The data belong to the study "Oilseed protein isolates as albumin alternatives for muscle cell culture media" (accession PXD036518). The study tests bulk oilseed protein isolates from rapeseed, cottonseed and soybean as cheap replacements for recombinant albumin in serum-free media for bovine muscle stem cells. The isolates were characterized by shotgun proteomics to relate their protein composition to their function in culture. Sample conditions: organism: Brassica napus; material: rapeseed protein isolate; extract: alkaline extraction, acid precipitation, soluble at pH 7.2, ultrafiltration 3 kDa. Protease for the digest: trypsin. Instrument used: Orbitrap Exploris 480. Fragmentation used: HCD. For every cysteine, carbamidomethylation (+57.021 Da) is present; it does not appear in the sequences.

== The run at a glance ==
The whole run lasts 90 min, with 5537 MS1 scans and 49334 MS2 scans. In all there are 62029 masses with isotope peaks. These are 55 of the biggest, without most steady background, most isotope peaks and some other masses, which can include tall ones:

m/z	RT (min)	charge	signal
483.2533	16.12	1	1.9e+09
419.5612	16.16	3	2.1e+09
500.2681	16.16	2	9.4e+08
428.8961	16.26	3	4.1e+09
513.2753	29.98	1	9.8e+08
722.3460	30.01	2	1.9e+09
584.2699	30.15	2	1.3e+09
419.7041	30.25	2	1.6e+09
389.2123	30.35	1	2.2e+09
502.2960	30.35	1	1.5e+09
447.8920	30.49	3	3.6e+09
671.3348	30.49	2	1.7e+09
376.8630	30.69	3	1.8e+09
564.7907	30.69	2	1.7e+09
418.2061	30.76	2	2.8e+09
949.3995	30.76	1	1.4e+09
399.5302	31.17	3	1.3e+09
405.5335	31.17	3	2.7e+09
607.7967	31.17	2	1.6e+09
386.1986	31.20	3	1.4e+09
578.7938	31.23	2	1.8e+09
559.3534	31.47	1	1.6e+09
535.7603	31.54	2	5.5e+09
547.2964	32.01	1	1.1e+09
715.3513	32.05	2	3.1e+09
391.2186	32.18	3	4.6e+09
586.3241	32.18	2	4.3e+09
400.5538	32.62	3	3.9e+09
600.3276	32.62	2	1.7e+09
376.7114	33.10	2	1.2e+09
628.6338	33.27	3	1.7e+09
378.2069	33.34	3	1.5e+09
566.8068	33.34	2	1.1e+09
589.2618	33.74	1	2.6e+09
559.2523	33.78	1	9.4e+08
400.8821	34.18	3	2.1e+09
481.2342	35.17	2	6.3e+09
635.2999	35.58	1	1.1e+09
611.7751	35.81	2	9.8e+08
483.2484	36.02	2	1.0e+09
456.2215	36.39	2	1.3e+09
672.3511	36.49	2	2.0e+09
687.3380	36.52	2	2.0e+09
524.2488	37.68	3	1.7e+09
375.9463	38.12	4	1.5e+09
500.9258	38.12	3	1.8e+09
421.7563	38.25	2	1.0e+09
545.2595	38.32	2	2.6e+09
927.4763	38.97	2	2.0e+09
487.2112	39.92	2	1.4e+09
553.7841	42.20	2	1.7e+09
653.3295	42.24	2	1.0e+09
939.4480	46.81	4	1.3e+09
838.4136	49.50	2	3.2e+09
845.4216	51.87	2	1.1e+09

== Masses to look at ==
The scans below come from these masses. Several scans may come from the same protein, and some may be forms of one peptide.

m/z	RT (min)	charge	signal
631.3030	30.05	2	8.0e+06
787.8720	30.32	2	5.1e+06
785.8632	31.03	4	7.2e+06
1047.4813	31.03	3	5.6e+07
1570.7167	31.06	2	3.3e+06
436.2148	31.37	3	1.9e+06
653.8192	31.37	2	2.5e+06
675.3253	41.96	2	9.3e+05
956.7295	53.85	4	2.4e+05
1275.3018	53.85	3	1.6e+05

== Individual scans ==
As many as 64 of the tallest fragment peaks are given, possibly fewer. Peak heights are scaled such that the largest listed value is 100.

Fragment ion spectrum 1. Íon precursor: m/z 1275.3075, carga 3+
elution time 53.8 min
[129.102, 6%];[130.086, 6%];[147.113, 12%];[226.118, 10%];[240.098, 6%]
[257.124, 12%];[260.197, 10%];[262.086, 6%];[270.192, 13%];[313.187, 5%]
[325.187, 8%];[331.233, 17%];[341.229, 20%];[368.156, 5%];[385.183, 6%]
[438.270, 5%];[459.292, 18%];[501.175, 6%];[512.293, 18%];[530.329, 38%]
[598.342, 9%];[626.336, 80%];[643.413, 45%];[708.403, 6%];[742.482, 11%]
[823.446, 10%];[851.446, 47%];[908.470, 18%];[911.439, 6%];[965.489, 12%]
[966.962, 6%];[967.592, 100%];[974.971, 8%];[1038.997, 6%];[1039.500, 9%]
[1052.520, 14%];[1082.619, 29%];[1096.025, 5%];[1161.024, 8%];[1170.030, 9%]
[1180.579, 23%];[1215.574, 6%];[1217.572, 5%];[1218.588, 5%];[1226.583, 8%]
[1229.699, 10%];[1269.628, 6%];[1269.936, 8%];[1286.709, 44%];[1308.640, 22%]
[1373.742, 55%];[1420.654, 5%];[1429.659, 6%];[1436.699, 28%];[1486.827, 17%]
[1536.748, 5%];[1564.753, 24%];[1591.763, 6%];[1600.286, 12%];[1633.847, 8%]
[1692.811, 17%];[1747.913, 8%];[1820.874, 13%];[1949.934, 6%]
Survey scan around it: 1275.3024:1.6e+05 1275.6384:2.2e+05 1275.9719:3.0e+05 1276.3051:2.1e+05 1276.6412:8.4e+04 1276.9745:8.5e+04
Rank 1: RLAGNNPQGGSQQQQQQQQNM[+15.9949]LSGFDPQVLAQALK, probability 90%
From: Cruciferin CRU1 (CRU1, P33525)
Fragment assignments: 147.113 y1 +K | 260.197 y2 +L | 331.233 y3 +A | 459.292 y4 +Q | 530.329 y5 +A | 643.413 y6 +L | 742.482 y7 +V | 967.592 y9 +PQ | 1082.619 y10 +D | 1286.709 y12 +GF | 1373.742 y13 +S | 1486.827 y14 +L | 1633.847 y15 +M[+15.9949] | 1747.913 y16 +N | 270.192 b2 +RL | 341.229 b3 +A | 512.293 b5 +GN | 626.336 b6 +N | 851.446 b8 +PQ | 908.470 b9 +G | 965.489 b10 +G | 1052.520 b11 +S | 1180.579 b12 +Q | 1308.640 b13 +Q | 1436.699 b14 +Q | 1564.753 b15 +Q | 1692.811 b16 +Q | 1820.874 b17 +Q | 974.971 b18++ +Q | 1038.997 b19++ +Q | 1096.025 b20++ +N | 129.102 y1-H2O | 130.086 y1-NH3 | 1161.024 b21-NH3++ | 1217.572 b22-NH3++ | 598.342 a6 | 1269.628 precursor-NH3+++ | 226.118 internal-PQ | 257.124 internal-QQ | 262.086 internal-NM[+15.9949] | 313.187 internal-LAQ | 325.187 internal-PQV | 385.183 internal-QQQ | 438.270 internal-PQVL | 1039.500 b19++ isotope

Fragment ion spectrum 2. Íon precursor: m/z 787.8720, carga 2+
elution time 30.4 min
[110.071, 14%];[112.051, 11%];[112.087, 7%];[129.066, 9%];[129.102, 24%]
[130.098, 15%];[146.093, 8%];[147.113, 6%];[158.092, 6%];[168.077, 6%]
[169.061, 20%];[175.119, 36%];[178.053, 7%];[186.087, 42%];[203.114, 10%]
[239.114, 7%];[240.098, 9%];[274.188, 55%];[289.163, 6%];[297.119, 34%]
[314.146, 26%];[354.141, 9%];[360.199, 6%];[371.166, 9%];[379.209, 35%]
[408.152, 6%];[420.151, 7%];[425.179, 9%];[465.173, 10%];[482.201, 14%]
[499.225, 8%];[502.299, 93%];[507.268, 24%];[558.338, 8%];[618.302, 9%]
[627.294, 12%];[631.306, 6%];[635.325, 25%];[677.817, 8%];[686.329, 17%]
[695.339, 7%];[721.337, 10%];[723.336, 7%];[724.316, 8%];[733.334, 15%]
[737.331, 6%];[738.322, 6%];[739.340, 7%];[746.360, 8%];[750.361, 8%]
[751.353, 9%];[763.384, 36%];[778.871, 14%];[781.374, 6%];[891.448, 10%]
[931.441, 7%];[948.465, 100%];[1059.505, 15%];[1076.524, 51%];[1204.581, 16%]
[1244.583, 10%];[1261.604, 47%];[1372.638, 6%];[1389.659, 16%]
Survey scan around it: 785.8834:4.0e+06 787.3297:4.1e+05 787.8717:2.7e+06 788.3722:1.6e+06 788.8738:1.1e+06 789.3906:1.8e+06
Rank 1: GQQGQQGQQQQGFR, probability 99%
From: Cruciferin CRU1 (CRU1, P33525)
Fragment assignments: 175.119 y1 +R | 379.209 y3 +GF | 507.268 y4 +Q | 635.325 y5 +Q | 763.384 y6 +Q | 891.448 y7 +Q | 948.465 y8 +G | 1076.524 y9 +Q | 1204.581 y10 +Q | 1261.604 y11 +G | 631.306 y11++ | 1389.659 y12 +Q | 695.339 y12++ | 186.087 b2 +GQ | 314.146 b3 +Q | 371.166 b4 +G | 499.225 b5 +Q | 618.302 y5-NH3 | 746.360 y6-NH3 | 931.441 y8-NH3 | 1059.505 y9-NH3 | 1244.583 y11-NH3 | 1372.638 y12-NH3 | 168.077 b2-H2O | 169.061 b2-NH3 | 297.119 b3-NH3 | 354.141 b4-NH3 | 482.201 b5-NH3 | 158.092 a2 | 778.871 precursor-H2O++ | 112.087 imm(R-NH3)

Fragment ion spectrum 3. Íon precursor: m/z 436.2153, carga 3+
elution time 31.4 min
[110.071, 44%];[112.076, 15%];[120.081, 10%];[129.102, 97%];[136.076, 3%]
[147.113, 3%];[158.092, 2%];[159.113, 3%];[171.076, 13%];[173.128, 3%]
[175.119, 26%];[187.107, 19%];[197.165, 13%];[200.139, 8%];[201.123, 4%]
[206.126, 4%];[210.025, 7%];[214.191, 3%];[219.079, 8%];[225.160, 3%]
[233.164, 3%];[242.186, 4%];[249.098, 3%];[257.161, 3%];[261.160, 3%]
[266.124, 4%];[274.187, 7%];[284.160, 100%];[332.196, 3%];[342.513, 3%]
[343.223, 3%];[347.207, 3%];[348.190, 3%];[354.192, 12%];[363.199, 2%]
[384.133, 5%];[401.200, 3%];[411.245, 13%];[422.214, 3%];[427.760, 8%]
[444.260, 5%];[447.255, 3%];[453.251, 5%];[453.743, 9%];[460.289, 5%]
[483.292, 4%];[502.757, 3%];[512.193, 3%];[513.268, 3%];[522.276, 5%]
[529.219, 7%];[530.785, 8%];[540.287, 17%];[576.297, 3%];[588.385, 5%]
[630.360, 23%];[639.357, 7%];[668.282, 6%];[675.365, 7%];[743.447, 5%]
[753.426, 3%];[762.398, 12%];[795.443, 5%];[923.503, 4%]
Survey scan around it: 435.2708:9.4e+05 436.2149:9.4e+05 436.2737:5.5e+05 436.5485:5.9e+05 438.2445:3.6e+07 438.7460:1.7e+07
Rank 1: DMHQK[+27.9949]VEHVR, probability 90%
From: Cruciferin CRU1 (CRU1, P33525)
Fragment assignments: 175.119 y1 +R | 274.187 y2 +V | 411.245 y3 +H | 206.126 y3++ | 540.287 y4 +E | 639.357 y5 +V | 795.443 y6 +K[+27.9949] | 923.503 y7 +Q | 530.785 y8++ +H | 354.192 y8+++ | 384.133 b3 +DMH | 512.193 b4 +Q | 668.282 b5 +K[+27.9949] | 158.092 y1-NH3 | 257.161 y2-NH3 | 522.276 y4-H2O | 453.251 y7-H2O++ | 453.743 y7-NH3++ | 219.079 a2 | 422.214 internal-HQK[+27.9949] | 513.268 internal-QK[+27.9949]VE | 110.071 imm(H)

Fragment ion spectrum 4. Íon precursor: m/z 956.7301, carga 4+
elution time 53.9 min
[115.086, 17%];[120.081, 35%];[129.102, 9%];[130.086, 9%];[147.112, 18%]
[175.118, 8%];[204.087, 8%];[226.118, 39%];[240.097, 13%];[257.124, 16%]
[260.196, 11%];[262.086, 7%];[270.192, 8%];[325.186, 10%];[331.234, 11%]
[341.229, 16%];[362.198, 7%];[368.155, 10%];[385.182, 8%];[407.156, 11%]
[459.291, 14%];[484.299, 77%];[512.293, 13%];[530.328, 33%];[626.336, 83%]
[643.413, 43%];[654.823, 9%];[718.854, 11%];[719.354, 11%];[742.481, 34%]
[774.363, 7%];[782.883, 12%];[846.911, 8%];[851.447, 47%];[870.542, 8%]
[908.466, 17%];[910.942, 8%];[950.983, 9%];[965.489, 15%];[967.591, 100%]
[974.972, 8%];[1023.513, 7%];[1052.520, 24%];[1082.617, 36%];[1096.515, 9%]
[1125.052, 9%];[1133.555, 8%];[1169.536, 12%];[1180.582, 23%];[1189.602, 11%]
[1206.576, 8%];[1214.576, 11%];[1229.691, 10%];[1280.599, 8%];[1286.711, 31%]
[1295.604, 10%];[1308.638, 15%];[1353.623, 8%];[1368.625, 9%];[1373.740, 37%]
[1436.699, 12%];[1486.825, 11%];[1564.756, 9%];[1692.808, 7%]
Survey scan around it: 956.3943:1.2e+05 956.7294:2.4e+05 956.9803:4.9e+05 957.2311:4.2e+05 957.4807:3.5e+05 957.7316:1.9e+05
Same neutral mass as scan 1, at another charge and at about the same time. Shared peaks include scan 1's y5, y6, y7, y9, y10, y12, y13 and y14.
Rank 1: RLAGNNPQGGSQQQQQQQQNM[+15.9949]LSGFDPQVLAQALK, probability 99%
From: Cruciferin CRU1 (CRU1, P33525)
Fragment assignments: 147.112 y1 +K | 260.196 y2 +L | 331.234 y3 +A | 459.291 y4 +Q | 530.328 y5 +A | 643.413 y6 +L | 742.481 y7 +V | 870.542 y8 +Q | 967.591 y9 +P | 484.299 y9++ | 1082.617 y10 +D | 1229.691 y11 +F | 1286.711 y12 +G | 1373.740 y13 +S | 1486.825 y14 +L | 270.192 b2 +RL | 341.229 b3 +A | 512.293 b5 +GN | 626.336 b6 +N | 362.198 b7++ +P | 851.447 b8 +Q | 908.466 b9 +G | 965.489 b10 +G | 1052.520 b11 +S | 1180.582 b12 +Q | 1308.638 b13 +Q | 654.823 b13++ | 1436.699 b14 +Q | 718.854 b14++ | 1564.756 b15 +Q | 782.883 b15++ | 1692.808 b16 +Q | 846.911 b16++ | 910.942 b17++ +Q | 974.972 b18++ +Q | 1169.536 b21++ +QNM[+15.9949] | 129.102 y1-H2O | 130.086 y1-NH3 | 774.363 b15-NH3++ | 226.118 internal-PQ | 257.124 internal-QQ | 262.086 internal-NM[+15.9949] | 325.186 internal-PQV | 385.182 internal-QQQ | 407.156 internal-SGFD | 120.081 imm(F) | 719.354 b14++ isotope

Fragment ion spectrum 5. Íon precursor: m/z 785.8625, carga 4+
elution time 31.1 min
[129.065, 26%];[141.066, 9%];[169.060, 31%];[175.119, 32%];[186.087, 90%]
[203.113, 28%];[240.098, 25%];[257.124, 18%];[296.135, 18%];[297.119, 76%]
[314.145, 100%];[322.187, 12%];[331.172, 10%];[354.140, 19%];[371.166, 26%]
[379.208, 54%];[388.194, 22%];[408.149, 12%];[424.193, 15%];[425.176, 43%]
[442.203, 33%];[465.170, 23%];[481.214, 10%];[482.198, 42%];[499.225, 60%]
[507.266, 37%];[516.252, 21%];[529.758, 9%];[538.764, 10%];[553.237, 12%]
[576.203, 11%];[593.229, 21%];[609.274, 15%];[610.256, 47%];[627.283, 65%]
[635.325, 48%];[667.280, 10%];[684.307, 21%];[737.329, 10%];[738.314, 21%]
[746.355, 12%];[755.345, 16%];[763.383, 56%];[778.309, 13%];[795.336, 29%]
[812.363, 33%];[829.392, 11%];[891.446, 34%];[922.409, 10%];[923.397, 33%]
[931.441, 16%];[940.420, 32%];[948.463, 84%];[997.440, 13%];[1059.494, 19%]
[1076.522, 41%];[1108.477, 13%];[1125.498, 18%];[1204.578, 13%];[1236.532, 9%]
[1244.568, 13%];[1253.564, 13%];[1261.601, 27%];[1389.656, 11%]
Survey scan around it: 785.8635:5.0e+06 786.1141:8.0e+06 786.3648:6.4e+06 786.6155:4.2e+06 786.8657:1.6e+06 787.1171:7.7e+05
Relative to scan 2, the neutral mass is about 1565.69 Da heavier. The peaks in common include scan 2's y5, y6, y7, y8, y9, y10, y11 and y12.
Rank 1: GQQGQQGQQGQQGQQGQQGQQGQQQQGFR, probability 99%
From: Cruciferin CRU1 (CRU1, P33525)
Fragment assignments: 175.119 y1 +R | 322.187 y2 +F | 379.208 y3 +G | 507.266 y4 +Q | 635.325 y5 +Q | 763.383 y6 +Q | 891.446 y7 +Q | 948.463 y8 +G | 1076.522 y9 +Q | 538.764 y9++ | 1204.578 y10 +Q | 1261.601 y11 +G | 1389.656 y12 +Q | 186.087 b2 +GQ | 314.145 b3 +Q | 371.166 b4 +G | 499.225 b5 +Q | 627.283 b6 +Q | 684.307 b7 +G | 812.363 b8 +Q | 940.420 b9 +Q | 997.440 b10 +G | 1125.498 b11 +Q | 1253.564 b12 +Q | 746.355 y6-NH3 | 931.441 y8-NH3 | 1059.494 y9-NH3 | 1244.568 y11-NH3 | 169.060 b2-NH3 | 296.135 b3-H2O | 297.119 b3-NH3 | 354.140 b4-NH3 | 481.214 b5-H2O | 482.198 b5-NH3 | 609.274 b6-H2O | 610.256 b6-NH3 | 667.280 b7-NH3 | 795.336 b8-NH3 | 922.409 b9-H2O | 923.397 b9-NH3 | 1108.477 b11-NH3 | 1236.532 b12-NH3 | 257.124 internal-QQ | 442.203 internal-QQGQ

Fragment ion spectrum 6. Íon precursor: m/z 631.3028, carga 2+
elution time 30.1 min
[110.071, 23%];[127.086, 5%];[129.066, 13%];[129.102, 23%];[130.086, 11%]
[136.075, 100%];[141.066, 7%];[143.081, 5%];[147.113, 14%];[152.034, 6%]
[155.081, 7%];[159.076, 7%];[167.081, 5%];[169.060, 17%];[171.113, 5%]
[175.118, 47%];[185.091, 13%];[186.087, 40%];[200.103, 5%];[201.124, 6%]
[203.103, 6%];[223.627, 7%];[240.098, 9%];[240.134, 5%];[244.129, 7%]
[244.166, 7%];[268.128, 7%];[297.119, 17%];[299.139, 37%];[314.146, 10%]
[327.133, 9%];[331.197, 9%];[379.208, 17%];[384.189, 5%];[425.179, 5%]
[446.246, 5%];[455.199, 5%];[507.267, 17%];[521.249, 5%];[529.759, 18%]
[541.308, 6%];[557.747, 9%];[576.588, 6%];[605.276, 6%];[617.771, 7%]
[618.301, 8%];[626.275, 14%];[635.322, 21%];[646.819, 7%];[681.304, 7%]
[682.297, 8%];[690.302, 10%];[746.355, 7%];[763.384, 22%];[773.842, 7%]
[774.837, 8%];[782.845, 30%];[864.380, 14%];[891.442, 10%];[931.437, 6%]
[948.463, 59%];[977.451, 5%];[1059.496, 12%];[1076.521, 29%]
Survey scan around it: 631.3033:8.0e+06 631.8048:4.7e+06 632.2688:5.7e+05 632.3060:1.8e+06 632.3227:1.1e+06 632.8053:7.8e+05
Against scan 2, this peptide measures about 313.14 Da lighter. The peaks in common include scan 2's y1, y3, y4, y5, y6, y7, y8 and y9.
Rank 1: GQQGQQQQGFR, probability 99%
From: Cruciferin CRU1 (CRU1, P33525)
Fragment assignments: 175.118 y1 +R | 379.208 y3 +GF | 507.267 y4 +Q | 635.322 y5 +Q | 763.384 y6 +Q | 891.442 y7 +Q | 948.463 y8 +G | 1076.521 y9 +Q | 186.087 b2 +GQ | 314.146 b3 +Q | 618.301 y5-NH3 | 746.355 y6-NH3 | 931.437 y8-NH3 | 1059.496 y9-NH3 | 169.060 b2-NH3 | 297.119 b3-NH3

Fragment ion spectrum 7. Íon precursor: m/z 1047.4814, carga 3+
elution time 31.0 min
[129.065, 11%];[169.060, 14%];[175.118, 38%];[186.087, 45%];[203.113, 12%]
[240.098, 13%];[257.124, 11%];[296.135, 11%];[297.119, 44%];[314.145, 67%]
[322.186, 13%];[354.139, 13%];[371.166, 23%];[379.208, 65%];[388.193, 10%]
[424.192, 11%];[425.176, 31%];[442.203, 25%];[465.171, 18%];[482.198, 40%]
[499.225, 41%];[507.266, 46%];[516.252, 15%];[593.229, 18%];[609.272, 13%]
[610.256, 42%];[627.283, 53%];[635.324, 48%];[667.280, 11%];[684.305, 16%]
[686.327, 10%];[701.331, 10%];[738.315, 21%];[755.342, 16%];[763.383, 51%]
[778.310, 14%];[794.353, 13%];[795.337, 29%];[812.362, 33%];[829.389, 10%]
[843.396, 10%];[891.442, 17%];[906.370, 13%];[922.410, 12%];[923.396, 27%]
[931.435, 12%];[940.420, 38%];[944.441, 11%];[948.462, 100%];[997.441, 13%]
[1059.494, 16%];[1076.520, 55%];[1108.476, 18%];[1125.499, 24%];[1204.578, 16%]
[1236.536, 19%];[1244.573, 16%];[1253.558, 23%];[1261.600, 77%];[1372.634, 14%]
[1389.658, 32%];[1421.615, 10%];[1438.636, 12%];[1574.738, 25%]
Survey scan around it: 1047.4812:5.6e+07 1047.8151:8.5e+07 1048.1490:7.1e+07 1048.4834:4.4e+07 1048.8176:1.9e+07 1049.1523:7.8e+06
Same neutral mass as scan 5, in a different charge state and at about the same time. The peaks in common include that scan's y5, y6, y7, y8, y9, y10, y11 and y12.
Rank 1: GQQGQQGQQGQQGQQGQQGQQGQQQQGFR, probability 99%
From: Cruciferin CRU1 (CRU1, P33525)
Fragment assignments: 175.118 y1 +R | 322.186 y2 +F | 379.208 y3 +G | 507.266 y4 +Q | 635.324 y5 +Q | 763.383 y6 +Q | 891.442 y7 +Q | 948.462 y8 +G | 1076.520 y9 +Q | 1204.578 y10 +Q | 1261.600 y11 +G | 1389.658 y12 +Q | 1574.738 y14 +GQ | 944.441 y17++ +GQQ | 186.087 b2 +GQ | 314.145 b3 +Q | 371.166 b4 +G | 499.225 b5 +Q | 627.283 b6 +Q | 684.305 b7 +G | 812.362 b8 +Q | 940.420 b9 +Q | 997.441 b10 +G | 1125.499 b11 +Q | 1253.558 b12 +Q | 1438.636 b14 +GQ | 931.435 y8-NH3 | 1059.494 y9-NH3 | 1244.573 y11-NH3 | 1372.634 y12-NH3 | 843.396 y15-NH3++ | 169.060 b2-NH3 | 296.135 b3-H2O | 297.119 b3-NH3 | 354.139 b4-NH3 | 482.198 b5-NH3 | 609.272 b6-H2O | 610.256 b6-NH3 | 667.280 b7-NH3 | 794.353 b8-H2O | 795.337 b8-NH3 | 922.410 b9-H2O | 923.396 b9-NH3 | 1108.476 b11-NH3 | 1236.536 b12-NH3 | 1421.615 b14-NH3 | 257.124 internal-QQ | 442.203 internal-QQGQ

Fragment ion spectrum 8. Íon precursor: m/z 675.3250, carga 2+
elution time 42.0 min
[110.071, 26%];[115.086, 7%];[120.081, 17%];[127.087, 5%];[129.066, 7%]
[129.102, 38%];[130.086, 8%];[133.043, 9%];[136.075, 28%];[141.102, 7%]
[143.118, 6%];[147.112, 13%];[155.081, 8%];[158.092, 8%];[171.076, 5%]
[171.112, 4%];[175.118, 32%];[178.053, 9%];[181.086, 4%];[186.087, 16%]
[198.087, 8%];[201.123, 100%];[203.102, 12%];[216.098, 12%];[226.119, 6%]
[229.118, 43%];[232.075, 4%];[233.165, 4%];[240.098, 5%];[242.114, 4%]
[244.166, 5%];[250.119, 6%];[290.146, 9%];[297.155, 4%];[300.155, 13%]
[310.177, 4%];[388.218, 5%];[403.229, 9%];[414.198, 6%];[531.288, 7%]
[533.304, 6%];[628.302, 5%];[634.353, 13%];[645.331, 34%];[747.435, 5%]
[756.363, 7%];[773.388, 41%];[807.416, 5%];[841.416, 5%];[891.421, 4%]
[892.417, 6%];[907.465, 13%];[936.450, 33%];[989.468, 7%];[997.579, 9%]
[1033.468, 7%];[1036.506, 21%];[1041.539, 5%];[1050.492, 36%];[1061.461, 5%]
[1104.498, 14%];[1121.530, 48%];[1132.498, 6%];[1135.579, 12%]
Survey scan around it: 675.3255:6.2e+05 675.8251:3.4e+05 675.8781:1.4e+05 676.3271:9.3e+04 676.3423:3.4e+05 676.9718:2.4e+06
Rank 1: DIANYQNQLDR, probability 99%
From: Cruciferin CRU1 (CRU1, P33525)
Fragment assignments: 175.118 y1 +R | 290.146 y2 +D | 403.229 y3 +L | 531.288 y4 +Q | 645.331 y5 +N | 773.388 y6 +Q | 936.450 y7 +Y | 1050.492 y8 +N | 1121.530 y9 +A | 229.118 b2 +DI | 300.155 b3 +A | 414.198 b4 +N | 158.092 y1-NH3 | 628.302 y5-NH3 | 756.363 y6-NH3 | 1033.468 y8-NH3 | 1104.498 y9-NH3 | 201.123 a2 | 186.087 internal-AN | 136.075 imm(Y)

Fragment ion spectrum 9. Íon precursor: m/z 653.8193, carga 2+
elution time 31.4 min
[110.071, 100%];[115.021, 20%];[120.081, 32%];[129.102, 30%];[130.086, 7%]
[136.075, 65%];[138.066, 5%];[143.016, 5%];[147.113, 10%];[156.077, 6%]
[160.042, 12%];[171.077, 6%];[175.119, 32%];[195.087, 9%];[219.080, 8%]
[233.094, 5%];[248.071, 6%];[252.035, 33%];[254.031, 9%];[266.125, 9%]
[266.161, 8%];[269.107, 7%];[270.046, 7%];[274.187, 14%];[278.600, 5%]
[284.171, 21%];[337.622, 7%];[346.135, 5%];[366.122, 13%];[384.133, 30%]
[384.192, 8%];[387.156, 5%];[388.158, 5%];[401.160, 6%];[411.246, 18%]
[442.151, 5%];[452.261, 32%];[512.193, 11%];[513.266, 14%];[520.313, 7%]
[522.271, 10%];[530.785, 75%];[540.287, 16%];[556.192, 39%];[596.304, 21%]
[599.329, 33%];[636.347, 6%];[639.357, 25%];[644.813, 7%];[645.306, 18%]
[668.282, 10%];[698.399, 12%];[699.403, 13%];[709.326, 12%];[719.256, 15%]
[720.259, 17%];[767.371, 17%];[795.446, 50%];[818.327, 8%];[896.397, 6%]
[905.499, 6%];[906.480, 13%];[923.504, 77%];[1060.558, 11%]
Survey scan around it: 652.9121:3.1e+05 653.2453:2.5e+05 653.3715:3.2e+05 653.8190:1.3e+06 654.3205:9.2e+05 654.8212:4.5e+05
Same neutral mass as scan 3, at another charge and at about the same time. Recurring here: that scan's y1, y2, y3, y4, y5, y6, y7 and y8++.
Rank 1: DMHQK[+27.9949]VEHVR, probability 90%
From: Cruciferin CRU1 (CRU1, P33525)
Fragment assignments: 175.119 y1 +R | 274.187 y2 +V | 411.246 y3 +H | 540.287 y4 +E | 639.357 y5 +V | 795.446 y6 +K[+27.9949] | 923.504 y7 +Q | 1060.558 y8 +H | 530.785 y8++ | 596.304 y9++ +M | 384.133 b3 +DMH | 512.193 b4 +Q | 668.282 b5 +K[+27.9949] | 896.397 b7 +VE | 905.499 y7-H2O | 906.480 y7-NH3 | 366.122 b3-H2O | 219.080 a2 | 644.813 precursor-H2O++ | 645.306 precursor-NH3++ | 266.125 internal-HQ | 269.107 internal-MH | 513.266 internal-QK[+27.9949]VE | 110.071 imm(H)

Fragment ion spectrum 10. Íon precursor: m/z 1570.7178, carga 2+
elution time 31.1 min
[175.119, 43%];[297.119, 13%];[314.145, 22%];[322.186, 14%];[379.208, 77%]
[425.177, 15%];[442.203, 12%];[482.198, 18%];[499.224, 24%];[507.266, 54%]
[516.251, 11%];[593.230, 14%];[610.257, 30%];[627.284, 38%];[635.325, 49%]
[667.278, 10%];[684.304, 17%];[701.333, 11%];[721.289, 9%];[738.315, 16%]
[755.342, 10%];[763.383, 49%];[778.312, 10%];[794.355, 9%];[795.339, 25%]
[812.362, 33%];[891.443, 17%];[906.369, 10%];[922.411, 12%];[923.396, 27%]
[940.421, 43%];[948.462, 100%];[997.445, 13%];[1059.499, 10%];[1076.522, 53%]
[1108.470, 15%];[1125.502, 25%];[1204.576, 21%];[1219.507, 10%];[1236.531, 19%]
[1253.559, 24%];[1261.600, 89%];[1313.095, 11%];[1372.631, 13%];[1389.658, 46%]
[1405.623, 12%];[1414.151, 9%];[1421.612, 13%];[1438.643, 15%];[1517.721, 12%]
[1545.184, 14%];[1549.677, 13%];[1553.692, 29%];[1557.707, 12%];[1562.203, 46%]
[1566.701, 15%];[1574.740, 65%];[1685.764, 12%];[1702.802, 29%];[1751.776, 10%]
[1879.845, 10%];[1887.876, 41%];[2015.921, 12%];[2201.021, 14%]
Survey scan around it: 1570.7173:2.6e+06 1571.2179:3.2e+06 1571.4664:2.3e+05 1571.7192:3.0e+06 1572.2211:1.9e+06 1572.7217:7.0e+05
Same neutral mass as scan 5, in a different charge state and at about the same time. Recurring here: scan 5's y5, y6, y7, y8, y9, y10, y11 and y12.
Rank 1: GQQGQQGQQGQQGQQGQQGQQGQQQQGFR, probability 98%
From: Cruciferin CRU1 (CRU1, P33525)
Fragment assignments: 175.119 y1 +R | 322.186 y2 +F | 379.208 y3 +G | 507.266 y4 +Q | 635.325 y5 +Q | 763.383 y6 +Q | 891.443 y7 +Q | 948.462 y8 +G | 1076.522 y9 +Q | 1204.576 y10 +Q | 1261.600 y11 +G | 1389.658 y12 +Q | 1517.721 y13 +Q | 1574.740 y14 +G | 1702.802 y15 +Q | 1887.876 y17 +GQ | 2015.921 y18 +Q | 2201.021 y20 +GQ | 1414.151 y26++ | 314.145 b3 +GQQ | 499.224 b5 +GQ | 627.284 b6 +Q | 684.304 b7 +G | 812.362 b8 +Q | 940.421 b9 +Q | 997.445 b10 +G | 1125.502 b11 +Q | 1253.559 b12 +Q | 1438.643 b14 +GQ | 1566.701 b15 +Q | 1751.776 b17 +GQ | 1879.845 b18 +Q | 1059.499 y9-NH3 | 1372.631 y12-NH3 | 1557.707 y14-NH3 | 1685.764 y15-NH3 | 1313.095 y24-NH3++ | 1405.623 y26-NH3++ | 297.119 b3-NH3 | 482.198 b5-NH3 | 610.257 b6-NH3 | 667.278 b7-NH3 | 794.355 b8-H2O | 795.339 b8-NH3 | 922.411 b9-H2O | 923.396 b9-NH3 | 1108.470 b11-NH3 | 1236.531 b12-NH3 | 1421.612 b14-NH3 | 1549.677 b15-NH3 | 1562.203 precursor-NH3++ | 442.203 internal-QQGQ

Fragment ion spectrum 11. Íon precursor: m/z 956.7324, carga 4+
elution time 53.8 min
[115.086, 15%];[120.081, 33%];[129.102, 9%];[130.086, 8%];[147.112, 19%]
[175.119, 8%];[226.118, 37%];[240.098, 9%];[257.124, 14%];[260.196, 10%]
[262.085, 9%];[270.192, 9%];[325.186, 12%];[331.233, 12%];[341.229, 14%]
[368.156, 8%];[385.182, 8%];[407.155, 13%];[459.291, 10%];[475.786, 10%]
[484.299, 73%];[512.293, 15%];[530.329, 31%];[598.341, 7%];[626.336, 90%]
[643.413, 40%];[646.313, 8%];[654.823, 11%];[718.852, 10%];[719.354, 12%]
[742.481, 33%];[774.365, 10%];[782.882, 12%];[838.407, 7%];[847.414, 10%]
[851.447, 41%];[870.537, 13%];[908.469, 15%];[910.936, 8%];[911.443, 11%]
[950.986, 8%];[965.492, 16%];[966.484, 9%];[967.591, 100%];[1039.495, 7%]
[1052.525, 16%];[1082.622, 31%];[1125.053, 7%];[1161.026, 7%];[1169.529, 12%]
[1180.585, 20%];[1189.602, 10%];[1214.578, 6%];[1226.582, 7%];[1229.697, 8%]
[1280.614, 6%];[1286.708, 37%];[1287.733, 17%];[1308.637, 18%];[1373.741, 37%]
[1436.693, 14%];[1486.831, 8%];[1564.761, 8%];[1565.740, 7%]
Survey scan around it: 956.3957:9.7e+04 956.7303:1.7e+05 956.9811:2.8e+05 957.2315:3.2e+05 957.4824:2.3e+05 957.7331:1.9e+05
The same neutral mass as scan 1, at another charge and at about the same time. Recurring here: scan 1's y5, y6, y7, y9, y10, y12, y13 and y14.
Rank 1: RLAGNNPQGGSQQQQQQQQNM[+15.9949]LSGFDPQVLAQALK, probability 90%
From: Cruciferin CRU1 (CRU1, P33525)
Fragment assignments: 147.112 y1 +K | 260.196 y2 +L | 331.233 y3 +A | 459.291 y4 +Q | 530.329 y5 +A | 643.413 y6 +L | 742.481 y7 +V | 870.537 y8 +Q | 967.591 y9 +P | 484.299 y9++ | 1082.622 y10 +D | 1229.697 y11 +F | 1286.708 y12 +G | 1373.741 y13 +S | 1486.831 y14 +L | 270.192 b2 +RL | 341.229 b3 +A | 512.293 b5 +GN | 626.336 b6 +N | 851.447 b8 +PQ | 908.469 b9 +G | 965.492 b10 +G | 1052.525 b11 +S | 1180.585 b12 +Q | 1308.637 b13 +Q | 654.823 b13++ | 1436.693 b14 +Q | 718.852 b14++ | 1564.761 b15 +Q | 782.882 b15++ | 910.936 b17++ +QQ | 1169.529 b21++ | 129.102 y1-H2O | 130.086 y1-NH3 | 475.786 y9-NH3++ | 646.313 b13-NH3++ | 774.365 b15-NH3++ | 1161.026 b21-NH3++ | 598.341 a6 | 226.118 internal-PQ | 257.124 internal-QQ | 262.085 internal-NM[+15.9949] | 325.186 internal-PQV | 385.182 internal-QQQ | 407.155 internal-SGFD | 120.081 imm(F) | 719.354 b14++ isotope | 911.443 b17++ isotope

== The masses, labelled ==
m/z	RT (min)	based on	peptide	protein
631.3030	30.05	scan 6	GQQGQQQQGFR	CRU1
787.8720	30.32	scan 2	GQQGQQGQQQQGFR	CRU1
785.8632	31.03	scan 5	GQQGQQGQQGQQGQQGQQGQQGQQQQGFR	CRU1
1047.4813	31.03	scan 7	GQQGQQGQQGQQGQQGQQGQQGQQQQGFR	CRU1
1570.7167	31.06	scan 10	GQQGQQGQQGQQGQQGQQGQQGQQQQGFR	CRU1
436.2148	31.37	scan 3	DMHQK[+27.9949]VEHVR	CRU1
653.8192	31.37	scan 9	DMHQK[+27.9949]VEHVR	CRU1
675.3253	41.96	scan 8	DIANYQNQLDR	CRU1
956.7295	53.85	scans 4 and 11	RLAGNNPQGGSQQQQQQQQNM[+15.9949]LSGFDPQVLAQALK	CRU1
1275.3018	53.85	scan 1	RLAGNNPQGGSQQQQQQQQNM[+15.9949]LSGFDPQVLAQALK	CRU1

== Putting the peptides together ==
- Scans 1, 2, 3, 4, 5, 6, 7, 8, 9, 10 and 11: 6 peptides of Cruciferin CRU1 (CRU1, P33525). These scans cover residues 146-184, 214-224 and 230-264 of its 509 residues.